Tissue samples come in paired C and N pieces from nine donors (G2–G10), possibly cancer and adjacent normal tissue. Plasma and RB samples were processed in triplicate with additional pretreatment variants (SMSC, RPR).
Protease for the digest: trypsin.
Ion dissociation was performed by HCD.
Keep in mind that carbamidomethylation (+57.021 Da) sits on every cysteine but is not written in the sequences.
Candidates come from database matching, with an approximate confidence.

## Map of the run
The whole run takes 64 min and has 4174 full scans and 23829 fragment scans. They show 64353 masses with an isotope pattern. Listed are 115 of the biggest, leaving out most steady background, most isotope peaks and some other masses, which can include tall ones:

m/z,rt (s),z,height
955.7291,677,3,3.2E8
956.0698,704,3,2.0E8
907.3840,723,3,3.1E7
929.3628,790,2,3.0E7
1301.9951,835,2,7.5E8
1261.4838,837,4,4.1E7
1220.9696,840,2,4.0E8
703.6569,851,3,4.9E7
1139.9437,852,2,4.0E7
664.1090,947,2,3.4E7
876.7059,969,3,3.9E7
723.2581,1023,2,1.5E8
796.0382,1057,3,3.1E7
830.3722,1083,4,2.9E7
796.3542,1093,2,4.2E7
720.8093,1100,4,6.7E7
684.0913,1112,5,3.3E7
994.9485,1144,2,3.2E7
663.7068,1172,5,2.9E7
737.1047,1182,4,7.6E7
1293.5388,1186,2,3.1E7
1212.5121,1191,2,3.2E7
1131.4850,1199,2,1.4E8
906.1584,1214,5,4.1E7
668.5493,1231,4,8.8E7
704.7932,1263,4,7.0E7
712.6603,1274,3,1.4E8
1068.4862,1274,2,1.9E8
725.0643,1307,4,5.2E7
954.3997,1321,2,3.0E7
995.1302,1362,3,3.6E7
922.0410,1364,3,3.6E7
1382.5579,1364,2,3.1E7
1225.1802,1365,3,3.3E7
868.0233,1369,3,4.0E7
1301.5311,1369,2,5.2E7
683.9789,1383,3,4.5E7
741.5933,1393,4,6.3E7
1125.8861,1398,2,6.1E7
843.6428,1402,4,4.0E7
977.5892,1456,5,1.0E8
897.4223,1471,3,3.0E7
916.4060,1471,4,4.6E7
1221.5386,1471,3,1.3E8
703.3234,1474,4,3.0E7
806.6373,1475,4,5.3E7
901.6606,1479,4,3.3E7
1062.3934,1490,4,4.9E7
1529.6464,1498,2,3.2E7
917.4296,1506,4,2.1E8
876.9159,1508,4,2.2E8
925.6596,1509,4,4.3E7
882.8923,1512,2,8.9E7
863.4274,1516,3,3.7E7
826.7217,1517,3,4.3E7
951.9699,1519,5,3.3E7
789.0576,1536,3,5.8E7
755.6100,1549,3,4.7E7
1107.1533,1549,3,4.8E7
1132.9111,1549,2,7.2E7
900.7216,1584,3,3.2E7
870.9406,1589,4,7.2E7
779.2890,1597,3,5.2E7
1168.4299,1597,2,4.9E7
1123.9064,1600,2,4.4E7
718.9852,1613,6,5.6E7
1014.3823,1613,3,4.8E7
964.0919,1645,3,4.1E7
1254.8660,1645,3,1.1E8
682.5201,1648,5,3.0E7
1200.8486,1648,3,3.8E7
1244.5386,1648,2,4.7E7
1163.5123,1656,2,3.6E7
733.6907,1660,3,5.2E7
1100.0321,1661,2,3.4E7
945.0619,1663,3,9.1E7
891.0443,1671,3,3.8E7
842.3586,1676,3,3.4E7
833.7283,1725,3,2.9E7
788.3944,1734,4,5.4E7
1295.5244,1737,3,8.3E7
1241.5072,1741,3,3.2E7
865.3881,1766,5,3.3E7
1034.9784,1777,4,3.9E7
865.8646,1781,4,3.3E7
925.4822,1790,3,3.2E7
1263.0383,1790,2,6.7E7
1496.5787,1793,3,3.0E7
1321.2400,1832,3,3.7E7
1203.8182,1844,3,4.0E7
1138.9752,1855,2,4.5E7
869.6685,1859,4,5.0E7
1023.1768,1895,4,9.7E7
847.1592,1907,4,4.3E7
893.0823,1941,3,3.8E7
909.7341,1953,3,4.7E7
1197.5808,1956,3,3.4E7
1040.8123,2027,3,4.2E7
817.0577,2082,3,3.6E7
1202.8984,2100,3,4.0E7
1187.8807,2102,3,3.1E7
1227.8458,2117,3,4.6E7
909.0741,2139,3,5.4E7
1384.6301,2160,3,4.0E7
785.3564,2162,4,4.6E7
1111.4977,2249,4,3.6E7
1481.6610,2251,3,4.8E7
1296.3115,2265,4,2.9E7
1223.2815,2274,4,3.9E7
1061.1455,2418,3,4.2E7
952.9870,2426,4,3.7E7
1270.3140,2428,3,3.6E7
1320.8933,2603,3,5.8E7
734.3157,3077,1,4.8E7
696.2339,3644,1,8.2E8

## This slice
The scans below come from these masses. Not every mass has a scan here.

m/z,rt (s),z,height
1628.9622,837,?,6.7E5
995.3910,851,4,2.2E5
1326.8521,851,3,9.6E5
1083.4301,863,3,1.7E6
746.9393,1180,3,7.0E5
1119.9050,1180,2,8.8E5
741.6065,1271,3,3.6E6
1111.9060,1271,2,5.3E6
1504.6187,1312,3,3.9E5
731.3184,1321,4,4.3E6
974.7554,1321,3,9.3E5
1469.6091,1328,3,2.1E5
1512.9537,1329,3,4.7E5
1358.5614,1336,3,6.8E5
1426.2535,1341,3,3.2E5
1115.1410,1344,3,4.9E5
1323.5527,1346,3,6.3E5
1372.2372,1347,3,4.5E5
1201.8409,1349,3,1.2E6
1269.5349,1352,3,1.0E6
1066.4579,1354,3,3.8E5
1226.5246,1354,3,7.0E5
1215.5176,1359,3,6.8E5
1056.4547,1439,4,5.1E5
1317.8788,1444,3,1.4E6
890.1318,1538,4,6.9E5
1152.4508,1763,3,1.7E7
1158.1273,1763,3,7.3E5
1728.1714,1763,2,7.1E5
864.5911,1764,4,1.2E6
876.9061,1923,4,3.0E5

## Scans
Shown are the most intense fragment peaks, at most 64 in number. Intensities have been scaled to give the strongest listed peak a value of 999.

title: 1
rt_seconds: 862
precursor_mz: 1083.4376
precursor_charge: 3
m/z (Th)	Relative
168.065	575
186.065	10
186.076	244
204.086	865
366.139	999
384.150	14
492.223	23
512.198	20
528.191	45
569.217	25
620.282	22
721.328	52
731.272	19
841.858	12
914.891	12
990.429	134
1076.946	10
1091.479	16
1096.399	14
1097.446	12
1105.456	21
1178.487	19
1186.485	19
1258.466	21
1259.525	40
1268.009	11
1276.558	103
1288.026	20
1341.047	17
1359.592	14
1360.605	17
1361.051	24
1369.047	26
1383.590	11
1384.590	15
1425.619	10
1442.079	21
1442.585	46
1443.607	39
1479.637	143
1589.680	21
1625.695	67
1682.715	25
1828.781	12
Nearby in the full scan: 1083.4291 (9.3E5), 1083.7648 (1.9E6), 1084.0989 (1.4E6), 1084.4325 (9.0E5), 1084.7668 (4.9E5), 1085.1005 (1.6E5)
Peptide call: N(+1971.72)ATPGDTGAGCQK (90%)
Peak annotations:
  168.07 HexNAc-2H2O oxonium
  186.08 HexNAc-H2O oxonium
  204.09 HexNAc oxonium
  366.14 HexHexNAc oxonium
  492.22 y4
  512.20 HexHexNAcFuc oxonium
  528.19 Hex2HexNAc oxonium
  620.28 y6
  721.33 y7
  841.86 Y2++
  914.89 Y2+Fuc++
  990.43 y10
  1091.48 y11
  1276.56 Y0
  1479.64 Y1
  1625.70 Y1+Fuc
  1682.72 Y2
  1828.78 Y2+Fuc

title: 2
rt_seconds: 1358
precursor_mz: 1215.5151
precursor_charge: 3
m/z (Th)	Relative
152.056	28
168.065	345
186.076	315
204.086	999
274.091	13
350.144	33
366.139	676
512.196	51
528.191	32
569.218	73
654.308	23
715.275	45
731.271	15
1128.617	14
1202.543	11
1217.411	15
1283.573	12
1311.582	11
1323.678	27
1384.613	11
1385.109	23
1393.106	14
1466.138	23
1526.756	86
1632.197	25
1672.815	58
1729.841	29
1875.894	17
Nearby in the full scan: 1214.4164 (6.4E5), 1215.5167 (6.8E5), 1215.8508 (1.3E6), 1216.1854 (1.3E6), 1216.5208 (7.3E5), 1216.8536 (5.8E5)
Peptide call: no peptide assigned

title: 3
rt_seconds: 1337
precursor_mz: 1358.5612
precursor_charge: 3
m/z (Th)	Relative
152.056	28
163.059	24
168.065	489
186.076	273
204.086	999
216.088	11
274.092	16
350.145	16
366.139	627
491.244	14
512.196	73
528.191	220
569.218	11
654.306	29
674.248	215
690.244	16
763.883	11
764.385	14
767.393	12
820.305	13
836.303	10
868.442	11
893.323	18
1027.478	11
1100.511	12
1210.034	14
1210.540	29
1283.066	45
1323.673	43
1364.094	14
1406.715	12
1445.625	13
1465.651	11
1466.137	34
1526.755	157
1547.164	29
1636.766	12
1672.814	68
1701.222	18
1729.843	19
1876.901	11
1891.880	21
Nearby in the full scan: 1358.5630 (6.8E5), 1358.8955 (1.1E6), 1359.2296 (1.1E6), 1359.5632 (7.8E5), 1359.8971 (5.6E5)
Peptide call: IVNETLYENTK with an N-glycan of about 2750 Da, composition not settled (90%)
Peak annotations:
  168.07 HexNAc-2H2O oxonium
  186.08 HexNAc-H2O oxonium
  204.09 HexNAc oxonium
  366.14 HexHexNAc oxonium
  491.24 y4
  512.20 HexHexNAcFuc oxonium
  528.19 Hex2HexNAc oxonium
  654.31 y5
  763.88 Y1++
  764.39 Y1++ isotope
  767.39 y6
  868.44 y7
  1027.48 Y4++
  1323.67 Y0
  1526.76 Y1
  1672.81 Y1+Fuc
  1729.84 Y2
  1891.88 Y3

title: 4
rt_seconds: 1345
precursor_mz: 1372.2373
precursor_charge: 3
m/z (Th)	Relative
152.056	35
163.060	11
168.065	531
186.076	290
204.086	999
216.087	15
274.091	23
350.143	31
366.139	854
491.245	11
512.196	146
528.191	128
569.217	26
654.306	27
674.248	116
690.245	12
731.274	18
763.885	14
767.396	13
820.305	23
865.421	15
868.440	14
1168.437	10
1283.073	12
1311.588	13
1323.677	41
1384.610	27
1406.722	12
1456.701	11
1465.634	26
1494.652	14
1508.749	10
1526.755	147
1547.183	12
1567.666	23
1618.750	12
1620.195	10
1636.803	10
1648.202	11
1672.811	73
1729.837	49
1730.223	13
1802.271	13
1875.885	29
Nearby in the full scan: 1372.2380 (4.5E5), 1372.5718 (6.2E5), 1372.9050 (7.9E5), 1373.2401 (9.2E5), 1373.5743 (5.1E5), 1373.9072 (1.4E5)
Peptide call: IVNETLYENTK with an N-glycan of about 2791 Da, composition not settled (90%)
Peak annotations:
  168.07 HexNAc-2H2O oxonium
  186.08 HexNAc-H2O oxonium
  204.09 HexNAc oxonium
  366.14 HexHexNAc oxonium
  491.25 y4
  512.20 HexHexNAcFuc oxonium
  528.19 Hex2HexNAc oxonium
  654.31 y5
  763.89 Y1++
  767.40 y6
  865.42 Y2++
  868.44 y7
  1323.68 Y0
  1526.76 Y1
  1672.81 Y1+Fuc
  1729.84 Y2
  1875.89 Y2+Fuc

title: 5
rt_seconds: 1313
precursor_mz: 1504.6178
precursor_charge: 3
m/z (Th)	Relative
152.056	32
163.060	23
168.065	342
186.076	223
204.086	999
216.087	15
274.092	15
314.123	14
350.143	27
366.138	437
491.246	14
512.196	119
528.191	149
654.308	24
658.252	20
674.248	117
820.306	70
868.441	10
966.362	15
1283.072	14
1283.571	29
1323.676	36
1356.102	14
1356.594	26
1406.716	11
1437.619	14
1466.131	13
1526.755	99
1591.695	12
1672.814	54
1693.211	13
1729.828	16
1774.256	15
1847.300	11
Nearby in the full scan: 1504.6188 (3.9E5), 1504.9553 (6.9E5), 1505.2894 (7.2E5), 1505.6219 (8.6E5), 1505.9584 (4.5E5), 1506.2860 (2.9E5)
Peptide call: IVN(+3188.14)ETLYENTK (90%)
Peak annotations:
  168.07 HexNAc-2H2O oxonium
  186.08 HexNAc-H2O oxonium
  204.09 HexNAc oxonium
  366.14 HexHexNAc oxonium
  491.25 y4
  512.20 HexHexNAcFuc oxonium
  528.19 Hex2HexNAc oxonium
  654.31 y5
  868.44 y7
  1323.68 Y0
  1526.76 Y1
  1672.81 Y1+Fuc
  1729.83 Y2

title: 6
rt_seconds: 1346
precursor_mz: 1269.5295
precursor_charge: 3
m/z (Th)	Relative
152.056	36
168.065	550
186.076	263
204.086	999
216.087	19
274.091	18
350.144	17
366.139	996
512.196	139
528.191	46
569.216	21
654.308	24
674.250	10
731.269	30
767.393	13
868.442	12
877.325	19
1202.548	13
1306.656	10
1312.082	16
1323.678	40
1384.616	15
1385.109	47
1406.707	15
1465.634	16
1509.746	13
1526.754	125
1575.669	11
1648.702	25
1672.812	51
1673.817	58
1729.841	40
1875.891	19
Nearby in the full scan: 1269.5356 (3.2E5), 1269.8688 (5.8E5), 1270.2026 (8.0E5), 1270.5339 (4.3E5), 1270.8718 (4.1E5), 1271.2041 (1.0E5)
Peptide call: IVNETLYENTK carrying about 2483 Da of N-glycan of unsettled composition (90%)
Peak annotations:
  168.07 HexNAc-2H2O oxonium
  186.08 HexNAc-H2O oxonium
  204.09 HexNAc oxonium
  366.14 HexHexNAc oxonium
  512.20 HexHexNAcFuc oxonium
  528.19 Hex2HexNAc oxonium
  654.31 y5
  767.39 y6
  868.44 y7
  1323.68 Y0
  1526.75 Y1
  1672.81 Y1+Fuc
  1673.82 Y1+Fuc isotope
  1729.84 Y2
  1875.89 Y2+Fuc

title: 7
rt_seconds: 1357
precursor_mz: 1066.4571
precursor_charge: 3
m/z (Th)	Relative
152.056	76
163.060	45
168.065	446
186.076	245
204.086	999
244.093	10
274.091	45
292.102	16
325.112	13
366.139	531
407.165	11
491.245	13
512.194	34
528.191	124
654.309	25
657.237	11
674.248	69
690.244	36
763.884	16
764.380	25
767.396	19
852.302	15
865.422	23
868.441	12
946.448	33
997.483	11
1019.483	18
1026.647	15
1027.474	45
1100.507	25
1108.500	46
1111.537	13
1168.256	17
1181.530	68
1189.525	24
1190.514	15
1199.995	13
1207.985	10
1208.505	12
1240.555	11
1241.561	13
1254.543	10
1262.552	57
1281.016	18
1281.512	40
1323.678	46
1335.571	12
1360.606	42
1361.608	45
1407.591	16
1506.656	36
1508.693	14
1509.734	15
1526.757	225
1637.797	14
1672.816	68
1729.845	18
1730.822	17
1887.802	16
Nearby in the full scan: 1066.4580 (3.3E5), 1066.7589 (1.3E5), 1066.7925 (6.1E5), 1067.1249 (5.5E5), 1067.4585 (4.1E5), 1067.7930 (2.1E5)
Peptide call: IVNETLYENTK carrying about 1874 Da of N-glycan of unsettled composition (90%)
Peak annotations:
  168.07 HexNAc-2H2O oxonium
  186.08 HexNAc-H2O oxonium
  204.09 HexNAc oxonium
  244.09 int(NE)
  366.14 HexHexNAc oxonium
  491.25 y4
  512.19 HexHexNAcFuc oxonium
  528.19 Hex2HexNAc oxonium
  654.31 y5
  763.88 Y1++
  764.38 Y1++ isotope
  767.40 y6
  865.42 Y2++
  868.44 y7
  946.45 Y3++
  997.48 y8
  1027.47 Y4++
  1108.50 Y5++
  1323.68 Y0
  1526.76 Y1
  1672.82 Y1+Fuc
  1729.85 Y2

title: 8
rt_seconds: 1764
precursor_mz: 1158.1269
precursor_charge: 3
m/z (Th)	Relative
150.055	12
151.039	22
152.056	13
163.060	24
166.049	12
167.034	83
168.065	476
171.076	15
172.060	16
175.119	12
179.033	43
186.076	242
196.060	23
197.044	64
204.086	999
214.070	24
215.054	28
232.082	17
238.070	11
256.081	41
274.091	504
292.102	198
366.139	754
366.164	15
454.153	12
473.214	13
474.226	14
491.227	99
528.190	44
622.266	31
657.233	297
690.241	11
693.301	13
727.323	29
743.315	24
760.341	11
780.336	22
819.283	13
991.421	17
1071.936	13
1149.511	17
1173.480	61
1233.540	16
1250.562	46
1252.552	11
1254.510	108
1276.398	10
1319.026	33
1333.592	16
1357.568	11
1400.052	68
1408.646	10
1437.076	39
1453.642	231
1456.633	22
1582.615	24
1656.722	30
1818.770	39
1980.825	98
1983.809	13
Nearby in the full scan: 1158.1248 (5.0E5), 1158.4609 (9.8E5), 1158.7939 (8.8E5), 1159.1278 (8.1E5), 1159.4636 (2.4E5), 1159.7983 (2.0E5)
Peptide call: LGNWSAMPSCK, glycosylated (about 2222 Da of glycan, composition uncertain) (90%)
Peak annotations:
  168.07 HexNAc-2H2O oxonium
  186.08 HexNAc-H2O oxonium
  204.09 HexNAc oxonium
  274.09 NeuAc-H2O oxonium
  292.10 NeuAc oxonium
  366.14 HexHexNAc oxonium
  473.21 y4-H2O
  491.23 y4
  528.19 Hex2HexNAc oxonium
  622.27 y5
  657.23 HexHexNAcNeuAc oxonium
  693.30 y6
  727.32 Y1++
  743.32 b7-NH3
  760.34 b7
  780.34 y7
  1071.94 Y5++
  1250.56 Y0
  1453.64 Y1
  1656.72 Y2
  1818.77 Y3
  1980.83 Y4

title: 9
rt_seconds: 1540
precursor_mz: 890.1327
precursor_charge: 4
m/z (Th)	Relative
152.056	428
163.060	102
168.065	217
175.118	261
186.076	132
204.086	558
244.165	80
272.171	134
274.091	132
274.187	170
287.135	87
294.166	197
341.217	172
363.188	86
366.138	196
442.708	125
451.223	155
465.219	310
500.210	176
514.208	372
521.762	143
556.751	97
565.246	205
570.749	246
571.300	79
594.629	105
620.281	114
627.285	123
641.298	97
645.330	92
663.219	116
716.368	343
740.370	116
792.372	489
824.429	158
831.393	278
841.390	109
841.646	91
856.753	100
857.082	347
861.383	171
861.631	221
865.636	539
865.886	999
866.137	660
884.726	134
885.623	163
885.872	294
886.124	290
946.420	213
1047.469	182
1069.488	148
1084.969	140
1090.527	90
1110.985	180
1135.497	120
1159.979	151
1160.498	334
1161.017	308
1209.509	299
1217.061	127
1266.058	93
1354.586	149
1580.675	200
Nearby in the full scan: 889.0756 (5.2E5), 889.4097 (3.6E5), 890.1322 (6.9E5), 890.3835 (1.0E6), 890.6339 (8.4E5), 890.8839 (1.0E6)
Peptide call: RHS(+79.97)SDINHLVTQGRES(+79.97)PEGSYTDDANQEVR (70%); or RHSS(+79.97)DINHLVTQGRES(+79.97)PEGSYTDDANQEVR (25%)
Peak annotations (best match):
  175.12 y1
  274.19 y2
  287.14 int(TQG)
  294.17 b2
  363.19 b3-H3PO4
  465.22 b8-H3PO4++
  514.21 b8++
  521.76 b9-H3PO4++
  565.25 b5-H3PO4
  570.75 b9++
  571.30 b10-H3PO4++
  620.28 b10++
  645.33 y5
  663.22 b5
  716.37 y6
  792.37 b7-H3PO4
  831.39 y7
  841.39 b14++
  865.64 prec-H3PO4++++
  865.89 prec-H3PO4++++ isotope
  866.14 prec-H3PO4++++ 2nd isotope
  885.62 prec-H2O++++
  885.87 prec-NH3++++
  886.12 prec-NH3++++ isotope
  946.42 y8
  1047.47 y9
  1110.99 y20-H3PO4++
  1159.98 y20++
  1209.51 y21++
  1217.06 y22-H3PO4++
  1266.06 y22++
  1354.59 y12
  1580.68 y14

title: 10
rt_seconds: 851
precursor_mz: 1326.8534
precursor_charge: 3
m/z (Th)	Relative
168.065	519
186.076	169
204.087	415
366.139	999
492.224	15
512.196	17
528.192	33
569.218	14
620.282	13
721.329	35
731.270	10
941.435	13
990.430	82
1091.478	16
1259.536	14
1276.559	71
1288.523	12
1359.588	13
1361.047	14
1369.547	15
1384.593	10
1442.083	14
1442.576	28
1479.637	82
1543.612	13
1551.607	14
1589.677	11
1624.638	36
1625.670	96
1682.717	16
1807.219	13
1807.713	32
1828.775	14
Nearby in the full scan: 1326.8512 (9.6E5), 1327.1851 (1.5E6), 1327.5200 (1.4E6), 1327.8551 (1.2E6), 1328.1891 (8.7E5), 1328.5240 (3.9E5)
Peptide call: N(+2701.98)ATPGDTGAGCQK (90%)
Peak annotations:
  168.07 HexNAc-2H2O oxonium
  186.08 HexNAc-H2O oxonium
  204.09 HexNAc oxonium
  366.14 HexHexNAc oxonium
  492.22 y4
  512.20 HexHexNAcFuc oxonium
  528.19 Hex2HexNAc oxonium
  620.28 y6
  721.33 y7
  990.43 y10
  1091.48 y11
  1276.56 Y0
  1479.64 Y1
  1682.72 Y2
  1828.78 Y2+Fuc

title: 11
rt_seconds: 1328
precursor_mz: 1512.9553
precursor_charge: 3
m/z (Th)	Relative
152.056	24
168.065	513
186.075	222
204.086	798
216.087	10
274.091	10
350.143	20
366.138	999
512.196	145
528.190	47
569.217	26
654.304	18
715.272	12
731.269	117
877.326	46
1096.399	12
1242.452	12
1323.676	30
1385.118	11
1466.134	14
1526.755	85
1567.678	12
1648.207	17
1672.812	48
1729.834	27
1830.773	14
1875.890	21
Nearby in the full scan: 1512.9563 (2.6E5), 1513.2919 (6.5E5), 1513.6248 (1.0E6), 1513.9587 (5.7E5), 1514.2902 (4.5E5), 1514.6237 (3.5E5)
Peptide call: unidentified

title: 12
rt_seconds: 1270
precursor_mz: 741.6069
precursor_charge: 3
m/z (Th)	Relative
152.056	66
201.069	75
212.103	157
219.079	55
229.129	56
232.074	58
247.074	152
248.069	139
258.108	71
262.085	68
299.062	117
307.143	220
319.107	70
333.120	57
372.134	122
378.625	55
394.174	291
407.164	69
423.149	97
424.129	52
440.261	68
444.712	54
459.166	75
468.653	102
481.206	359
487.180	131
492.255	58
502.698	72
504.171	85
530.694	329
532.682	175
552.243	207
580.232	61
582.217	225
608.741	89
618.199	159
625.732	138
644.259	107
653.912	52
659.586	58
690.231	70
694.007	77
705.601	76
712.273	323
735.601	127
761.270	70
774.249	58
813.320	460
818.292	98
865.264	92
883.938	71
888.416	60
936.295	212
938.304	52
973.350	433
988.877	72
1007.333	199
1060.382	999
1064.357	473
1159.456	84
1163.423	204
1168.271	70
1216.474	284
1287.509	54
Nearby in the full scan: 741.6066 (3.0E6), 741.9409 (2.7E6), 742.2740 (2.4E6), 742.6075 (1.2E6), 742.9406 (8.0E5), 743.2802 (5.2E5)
Peptide call: MDPNCSCAAGVSCTCASSCK (99%)
Peak annotations:
  212.10 int(PN)
  219.08 a2
  232.07 int(CA)
  247.07 b2
  248.07 int(CS)
  262.09 int(CT)
  307.14 y2
  319.11 int(SCA)
  333.12 int(TCA)
  372.13 int(PNC)
  394.17 y3
  407.16 y7++
  459.17 int(PNCS)
  481.21 y4
  487.18 y8++
  530.69 y9++
  552.24 y5
  580.23 y10++
  608.74 y11++
  618.20 b5
  644.26 y12++
  659.59 y18+++
  690.23 int(PNCSCA)
  712.27 y6
  735.60 prec-H2O+++
  813.32 y7
  865.26 b7
  936.30 b8
  973.35 y8
  988.88 y18++
  1007.33 b9
  1060.38 y9
  1064.36 b10
  1159.46 y10
  1163.42 b11
  1216.47 y11
  1287.51 y12

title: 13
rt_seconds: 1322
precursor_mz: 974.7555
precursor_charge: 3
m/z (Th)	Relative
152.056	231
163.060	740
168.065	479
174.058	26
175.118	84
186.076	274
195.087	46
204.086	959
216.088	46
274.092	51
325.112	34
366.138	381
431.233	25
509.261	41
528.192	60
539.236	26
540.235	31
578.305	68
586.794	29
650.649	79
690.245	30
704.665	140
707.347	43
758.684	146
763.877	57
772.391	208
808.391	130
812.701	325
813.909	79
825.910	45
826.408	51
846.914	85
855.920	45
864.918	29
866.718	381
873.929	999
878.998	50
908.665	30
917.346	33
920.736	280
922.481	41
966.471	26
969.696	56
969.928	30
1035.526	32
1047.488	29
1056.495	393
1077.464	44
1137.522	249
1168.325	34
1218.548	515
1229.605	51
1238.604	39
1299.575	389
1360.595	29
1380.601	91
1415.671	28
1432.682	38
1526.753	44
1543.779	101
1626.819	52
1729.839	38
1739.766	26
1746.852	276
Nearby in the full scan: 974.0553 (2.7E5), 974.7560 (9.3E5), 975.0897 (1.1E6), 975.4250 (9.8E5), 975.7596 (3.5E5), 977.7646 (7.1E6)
Peptide call: KWGHNITEFQQR with an N-glycan of about 1378 Da, composition not settled (90%)
Peak annotations:
  168.07 HexNAc-2H2O oxonium
  175.12 y1
  186.08 HexNAc-H2O oxonium
  195.09 int(GH)
  204.09 HexNAc oxonium
  366.14 HexHexNAc oxonium
  431.23 y3
  509.26 b4
  528.19 Hex2HexNAc oxonium
  578.31 y4
  586.79 y9++
  650.65 Y2+++
  704.67 Y3+++
  707.35 y5
  758.68 Y4+++
  772.39 Y0++
  808.39 y6
  812.70 Y5+++
  873.93 Y1++
  966.47 b8
  1035.53 y8
  1056.50 Y3++
  1137.52 Y4++
  1218.55 Y5++
  1229.61 y10
  1415.67 y11
  1543.78 Y0
  1746.85 Y1

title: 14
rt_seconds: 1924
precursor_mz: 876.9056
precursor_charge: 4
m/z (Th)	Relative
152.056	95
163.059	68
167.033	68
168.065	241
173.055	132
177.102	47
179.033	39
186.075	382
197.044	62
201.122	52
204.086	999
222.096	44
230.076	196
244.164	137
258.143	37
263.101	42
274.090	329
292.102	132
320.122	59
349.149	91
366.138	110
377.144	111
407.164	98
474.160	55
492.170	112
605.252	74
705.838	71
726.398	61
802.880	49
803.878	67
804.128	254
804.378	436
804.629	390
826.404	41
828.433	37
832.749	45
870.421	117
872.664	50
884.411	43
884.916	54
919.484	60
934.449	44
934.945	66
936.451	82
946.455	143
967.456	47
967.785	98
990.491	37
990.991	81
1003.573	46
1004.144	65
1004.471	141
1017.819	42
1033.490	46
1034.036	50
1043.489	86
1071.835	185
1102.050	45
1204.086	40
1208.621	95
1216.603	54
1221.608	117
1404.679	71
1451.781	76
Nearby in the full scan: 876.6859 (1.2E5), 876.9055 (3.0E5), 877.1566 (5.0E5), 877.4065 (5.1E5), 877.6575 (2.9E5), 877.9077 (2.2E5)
Peptide call: unassigned

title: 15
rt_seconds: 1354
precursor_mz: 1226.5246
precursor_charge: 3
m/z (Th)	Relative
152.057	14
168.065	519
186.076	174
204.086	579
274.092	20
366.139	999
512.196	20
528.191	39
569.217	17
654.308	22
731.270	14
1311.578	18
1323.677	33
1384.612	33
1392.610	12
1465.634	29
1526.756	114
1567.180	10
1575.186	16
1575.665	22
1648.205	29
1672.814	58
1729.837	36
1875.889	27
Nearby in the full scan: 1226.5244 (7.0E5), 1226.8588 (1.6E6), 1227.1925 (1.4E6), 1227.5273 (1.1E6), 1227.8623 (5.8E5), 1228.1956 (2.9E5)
Peptide call: unknown

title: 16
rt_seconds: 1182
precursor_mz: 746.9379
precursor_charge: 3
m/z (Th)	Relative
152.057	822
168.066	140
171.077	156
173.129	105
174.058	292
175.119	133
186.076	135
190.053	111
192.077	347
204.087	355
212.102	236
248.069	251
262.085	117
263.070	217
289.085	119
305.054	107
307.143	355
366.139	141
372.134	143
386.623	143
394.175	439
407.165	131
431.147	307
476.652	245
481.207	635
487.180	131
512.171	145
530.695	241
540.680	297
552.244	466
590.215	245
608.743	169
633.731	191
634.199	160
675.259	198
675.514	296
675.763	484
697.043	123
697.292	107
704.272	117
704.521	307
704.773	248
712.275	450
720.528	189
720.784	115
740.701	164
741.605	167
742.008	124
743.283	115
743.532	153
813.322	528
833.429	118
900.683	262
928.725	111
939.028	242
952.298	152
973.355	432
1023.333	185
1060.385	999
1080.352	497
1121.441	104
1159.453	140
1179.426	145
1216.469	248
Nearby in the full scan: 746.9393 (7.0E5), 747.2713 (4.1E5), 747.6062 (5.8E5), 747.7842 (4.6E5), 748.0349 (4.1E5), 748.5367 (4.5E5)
Compared with scan 12, the neutral mass is about 15.99 Da heavier. The peaks in common include scan 12's y7++, y8, y8++, y9, y9++, y10, y11 and y11++. Moved by the same mass: scan 12's b2 to 263.07, b5 to 634.20, b8 to 952.30, b9 to 1023.33, b10 to 1080.35.
Peptide call: M(+15.99)DPNCSCAAGVSCTCASSCK (99%)
Peak annotations:
  212.10 int(PN)
  248.07 int(CS)
  262.09 int(CT)
  263.07 b2
  307.14 y2
  372.13 int(PNC)
  394.18 y3
  407.17 y7++
  481.21 y4
  487.18 y8++
  530.70 y9++
  552.24 y5
  608.74 y11++
  634.20 b5
  712.28 y6
  813.32 y7
  952.30 b8
  973.36 y8
  1023.33 b9
  1060.39 y9
  1080.35 b10
  1159.45 y10
  1179.43 b11
  1216.47 y11

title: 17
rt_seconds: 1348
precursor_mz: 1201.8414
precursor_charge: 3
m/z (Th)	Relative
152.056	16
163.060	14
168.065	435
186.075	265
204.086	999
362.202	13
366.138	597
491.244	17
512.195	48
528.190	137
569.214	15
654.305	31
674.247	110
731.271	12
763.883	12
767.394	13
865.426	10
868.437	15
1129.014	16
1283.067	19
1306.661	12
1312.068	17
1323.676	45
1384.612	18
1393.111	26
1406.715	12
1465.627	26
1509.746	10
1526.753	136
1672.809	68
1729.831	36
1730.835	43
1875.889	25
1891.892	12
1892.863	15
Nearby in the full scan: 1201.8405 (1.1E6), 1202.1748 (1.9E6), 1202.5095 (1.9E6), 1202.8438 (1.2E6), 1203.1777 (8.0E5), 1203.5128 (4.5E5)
Peptide call: IVNETLYENTK carrying about 2280 Da of N-glycan of unsettled composition (90%)
Peak annotations:
  168.07 HexNAc-2H2O oxonium
  186.08 HexNAc-H2O oxonium
  204.09 HexNAc oxonium
  362.20 y3
  366.14 HexHexNAc oxonium
  491.24 y4
  512.20 HexHexNAcFuc oxonium
  528.19 Hex2HexNAc oxonium
  654.31 y5
  763.88 Y1++
  767.39 y6
  865.43 Y2++
  868.44 y7
  1323.68 Y0
  1526.75 Y1
  1672.81 Y1+Fuc
  1729.83 Y2
  1730.84 Y2 isotope
  1875.89 Y2+Fuc
  1891.89 Y3

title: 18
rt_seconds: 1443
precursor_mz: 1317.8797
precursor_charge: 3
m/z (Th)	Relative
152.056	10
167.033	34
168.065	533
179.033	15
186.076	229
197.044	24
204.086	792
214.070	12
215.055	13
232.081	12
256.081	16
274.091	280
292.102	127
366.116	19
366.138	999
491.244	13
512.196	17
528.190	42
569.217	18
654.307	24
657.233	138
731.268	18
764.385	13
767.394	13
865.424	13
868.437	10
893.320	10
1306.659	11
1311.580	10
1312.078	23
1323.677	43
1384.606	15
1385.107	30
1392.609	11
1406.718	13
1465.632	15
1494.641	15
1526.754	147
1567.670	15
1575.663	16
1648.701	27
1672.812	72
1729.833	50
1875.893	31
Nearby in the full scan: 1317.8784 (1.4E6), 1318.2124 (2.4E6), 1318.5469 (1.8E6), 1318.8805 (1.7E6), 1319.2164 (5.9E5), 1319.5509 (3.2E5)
Peptide call: IVN(+2627.95)ETLYENTK (90%)
Peak annotations:
  168.07 HexNAc-2H2O oxonium
  186.08 HexNAc-H2O oxonium
  204.09 HexNAc oxonium
  274.09 NeuAc-H2O oxonium
  292.10 NeuAc oxonium
  366.14 HexHexNAc oxonium
  491.24 y4
  512.20 HexHexNAcFuc oxonium
  528.19 Hex2HexNAc oxonium
  654.31 y5
  657.23 HexHexNAcNeuAc oxonium
  767.39 y6
  865.42 Y2++
  868.44 y7
  1323.68 Y0
  1526.75 Y1
  1672.81 Y1+Fuc
  1729.83 Y2
  1875.89 Y2+Fuc

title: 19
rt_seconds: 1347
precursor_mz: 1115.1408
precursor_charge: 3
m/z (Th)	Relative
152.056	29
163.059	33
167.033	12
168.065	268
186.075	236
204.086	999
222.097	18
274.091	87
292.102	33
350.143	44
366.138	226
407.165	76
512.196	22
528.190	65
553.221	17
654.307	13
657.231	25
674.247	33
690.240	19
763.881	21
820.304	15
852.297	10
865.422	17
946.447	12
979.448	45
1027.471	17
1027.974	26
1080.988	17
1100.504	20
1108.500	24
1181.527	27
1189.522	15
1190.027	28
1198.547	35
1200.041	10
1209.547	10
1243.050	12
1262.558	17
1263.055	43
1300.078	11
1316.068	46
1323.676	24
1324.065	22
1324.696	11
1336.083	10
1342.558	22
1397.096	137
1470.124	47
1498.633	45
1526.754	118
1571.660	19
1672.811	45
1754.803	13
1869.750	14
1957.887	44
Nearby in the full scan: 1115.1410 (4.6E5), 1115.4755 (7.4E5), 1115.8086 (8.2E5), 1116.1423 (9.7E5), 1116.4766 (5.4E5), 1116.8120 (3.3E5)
Peptide call: unidentified

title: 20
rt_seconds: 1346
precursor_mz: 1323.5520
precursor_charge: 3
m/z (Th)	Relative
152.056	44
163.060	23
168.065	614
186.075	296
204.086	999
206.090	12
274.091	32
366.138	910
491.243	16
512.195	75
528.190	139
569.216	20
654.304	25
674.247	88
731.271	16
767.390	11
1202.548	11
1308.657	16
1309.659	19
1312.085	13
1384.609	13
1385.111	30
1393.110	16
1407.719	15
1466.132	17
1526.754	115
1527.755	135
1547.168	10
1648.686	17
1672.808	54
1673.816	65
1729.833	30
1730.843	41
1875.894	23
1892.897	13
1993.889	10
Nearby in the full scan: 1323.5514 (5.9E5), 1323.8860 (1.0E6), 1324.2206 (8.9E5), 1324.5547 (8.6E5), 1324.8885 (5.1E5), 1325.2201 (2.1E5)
Peptide call: IVNETLYENTK carrying about 2645 Da of N-glycan of unsettled composition (90%)
Peak annotations:
  168.07 HexNAc-2H2O oxonium
  186.08 HexNAc-H2O oxonium
  204.09 HexNAc oxonium
  366.14 HexHexNAc oxonium
  491.24 y4
  512.20 HexHexNAcFuc oxonium
  528.19 Hex2HexNAc oxonium
  654.30 y5
  767.39 y6
  1526.75 Y1
  1527.76 Y1 isotope
  1672.81 Y1+Fuc
  1673.82 Y1+Fuc isotope
  1729.83 Y2
  1730.84 Y2 isotope
  1875.89 Y2+Fuc

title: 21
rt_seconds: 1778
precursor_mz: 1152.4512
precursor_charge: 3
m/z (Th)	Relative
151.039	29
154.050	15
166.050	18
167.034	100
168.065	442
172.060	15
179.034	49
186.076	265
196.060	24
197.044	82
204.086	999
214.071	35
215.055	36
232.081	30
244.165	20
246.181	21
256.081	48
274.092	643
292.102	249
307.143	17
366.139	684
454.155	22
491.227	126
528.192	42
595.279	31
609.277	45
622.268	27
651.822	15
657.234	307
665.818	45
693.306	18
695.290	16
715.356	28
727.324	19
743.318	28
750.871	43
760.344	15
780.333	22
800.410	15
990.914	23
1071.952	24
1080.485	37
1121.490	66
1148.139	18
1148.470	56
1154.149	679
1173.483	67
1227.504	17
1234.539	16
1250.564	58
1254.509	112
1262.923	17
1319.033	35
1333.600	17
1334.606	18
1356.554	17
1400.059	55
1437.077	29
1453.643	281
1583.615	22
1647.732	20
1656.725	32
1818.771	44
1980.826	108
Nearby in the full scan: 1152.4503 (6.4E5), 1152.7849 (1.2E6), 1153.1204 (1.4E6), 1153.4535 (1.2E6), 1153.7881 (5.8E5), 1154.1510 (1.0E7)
Peptide call: LGN(+2204.77)WSAMPSCK (90%)
Peak annotations:
  168.07 HexNAc-2H2O oxonium
  186.08 HexNAc-H2O oxonium
  204.09 HexNAc oxonium
  274.09 NeuAc-H2O oxonium
  292.10 NeuAc oxonium
  307.14 y2
  366.14 HexHexNAc oxonium
  491.23 y4
  528.19 Hex2HexNAc oxonium
  622.27 y5
  657.23 HexHexNAcNeuAc oxonium
  693.31 y6
  727.32 Y1++
  743.32 b7-NH3
  760.34 b7
  780.33 y7
  990.91 Y4++
  1071.95 Y5++
  1250.56 Y0
  1453.64 Y1
  1656.73 Y2
  1818.77 Y3
  1980.83 Y4

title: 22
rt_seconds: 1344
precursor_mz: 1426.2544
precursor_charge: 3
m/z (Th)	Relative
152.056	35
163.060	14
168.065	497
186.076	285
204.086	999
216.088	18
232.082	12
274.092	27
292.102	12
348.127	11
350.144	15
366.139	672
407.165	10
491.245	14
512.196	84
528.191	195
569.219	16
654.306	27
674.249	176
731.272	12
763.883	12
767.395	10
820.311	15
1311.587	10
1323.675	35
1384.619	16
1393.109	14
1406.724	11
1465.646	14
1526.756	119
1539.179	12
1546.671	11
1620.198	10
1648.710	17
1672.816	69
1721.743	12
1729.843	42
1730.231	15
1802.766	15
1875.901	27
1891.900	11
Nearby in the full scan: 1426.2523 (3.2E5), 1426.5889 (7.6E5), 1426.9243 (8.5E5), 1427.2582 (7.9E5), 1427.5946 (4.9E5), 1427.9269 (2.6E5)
Peptide call: IVN(+2952.05)ETLYENTK picked at isotope +1 (90%)
Peak annotations:
  168.07 HexNAc-2H2O oxonium
  186.08 HexNAc-H2O oxonium
  204.09 HexNAc oxonium
  274.09 NeuAc-H2O oxonium
  292.10 NeuAc oxonium
  366.14 HexHexNAc oxonium
  491.25 y4
  512.20 HexHexNAcFuc oxonium
  528.19 Hex2HexNAc oxonium
  654.31 y5
  763.88 Y1++
  767.40 y6
  1323.68 Y0
  1526.76 Y1
  1672.82 Y1+Fuc
  1729.84 Y2
  1875.90 Y2+Fuc
  1891.90 Y3

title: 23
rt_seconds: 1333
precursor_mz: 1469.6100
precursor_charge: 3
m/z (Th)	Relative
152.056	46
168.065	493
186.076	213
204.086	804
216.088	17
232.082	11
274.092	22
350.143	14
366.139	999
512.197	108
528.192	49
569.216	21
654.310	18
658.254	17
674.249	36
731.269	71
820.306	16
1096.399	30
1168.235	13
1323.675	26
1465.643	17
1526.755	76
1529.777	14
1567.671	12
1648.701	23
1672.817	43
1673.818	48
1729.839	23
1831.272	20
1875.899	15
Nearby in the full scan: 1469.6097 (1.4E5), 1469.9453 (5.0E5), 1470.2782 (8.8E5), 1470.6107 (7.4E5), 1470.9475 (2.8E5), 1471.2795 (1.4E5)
Peptide call: no confident match

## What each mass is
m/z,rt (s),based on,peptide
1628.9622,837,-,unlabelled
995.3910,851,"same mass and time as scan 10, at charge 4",N(+2701.98)ATPGDTGAGCQK
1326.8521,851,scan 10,N(+2701.98)ATPGDTGAGCQK
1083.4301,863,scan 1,N(+1971.72)ATPGDTGAGCQK
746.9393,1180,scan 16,M(+15.99)DPNCSCAAGVSCTCASSCK
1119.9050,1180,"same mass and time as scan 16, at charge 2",M(+15.99)DPNCSCAAGVSCTCASSCK
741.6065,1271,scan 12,MDPNCSCAAGVSCTCASSCK
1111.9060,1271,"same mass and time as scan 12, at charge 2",MDPNCSCAAGVSCTCASSCK
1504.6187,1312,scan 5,IVN(+3188.14)ETLYENTK
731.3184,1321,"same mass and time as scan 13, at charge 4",KWGHNITEFQQR carrying about 1378 Da of N-glycan of unsettled composition
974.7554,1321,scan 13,"KWGHNITEFQQR, glycosylated (about 1378 Da of glycan, composition uncertain)"
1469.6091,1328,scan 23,unlabelled
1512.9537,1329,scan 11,unlabelled
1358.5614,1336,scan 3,IVNETLYENTK carrying about 2750 Da of N-glycan of unsettled composition
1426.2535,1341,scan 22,IVN(+2952.05)ETLYENTK picked at isotope +1
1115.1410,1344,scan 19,unlabelled
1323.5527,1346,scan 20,IVNETLYENTK plus an N-glycan near 2645 Da; its composition is open
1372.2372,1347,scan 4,IVNETLYENTK plus an N-glycan near 2791 Da; its composition is open
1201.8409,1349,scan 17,IVNETLYENTK carrying about 2280 Da of N-glycan of unsettled composition
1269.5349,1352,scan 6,IVNETLYENTK carrying about 2483 Da of N-glycan of unsettled composition
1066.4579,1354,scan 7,"IVNETLYENTK, glycosylated (about 1874 Da of glycan, composition uncertain)"
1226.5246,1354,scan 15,unlabelled
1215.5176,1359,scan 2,unlabelled
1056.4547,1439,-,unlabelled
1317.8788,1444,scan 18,IVN(+2627.95)ETLYENTK
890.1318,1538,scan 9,RHS(+79.97)SDINHLVTQGRES(+79.97)PEGSYTDDANQEVR (site uncertain)
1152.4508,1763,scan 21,LGN(+2204.77)WSAMPSCK
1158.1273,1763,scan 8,LGNWSAMPSCK plus an N-glycan near 2222 Da; its composition is open
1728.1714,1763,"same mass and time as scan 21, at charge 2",LGN(+2204.77)WSAMPSCK
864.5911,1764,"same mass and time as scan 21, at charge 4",LGN(+2204.77)WSAMPSCK
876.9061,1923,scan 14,unlabelled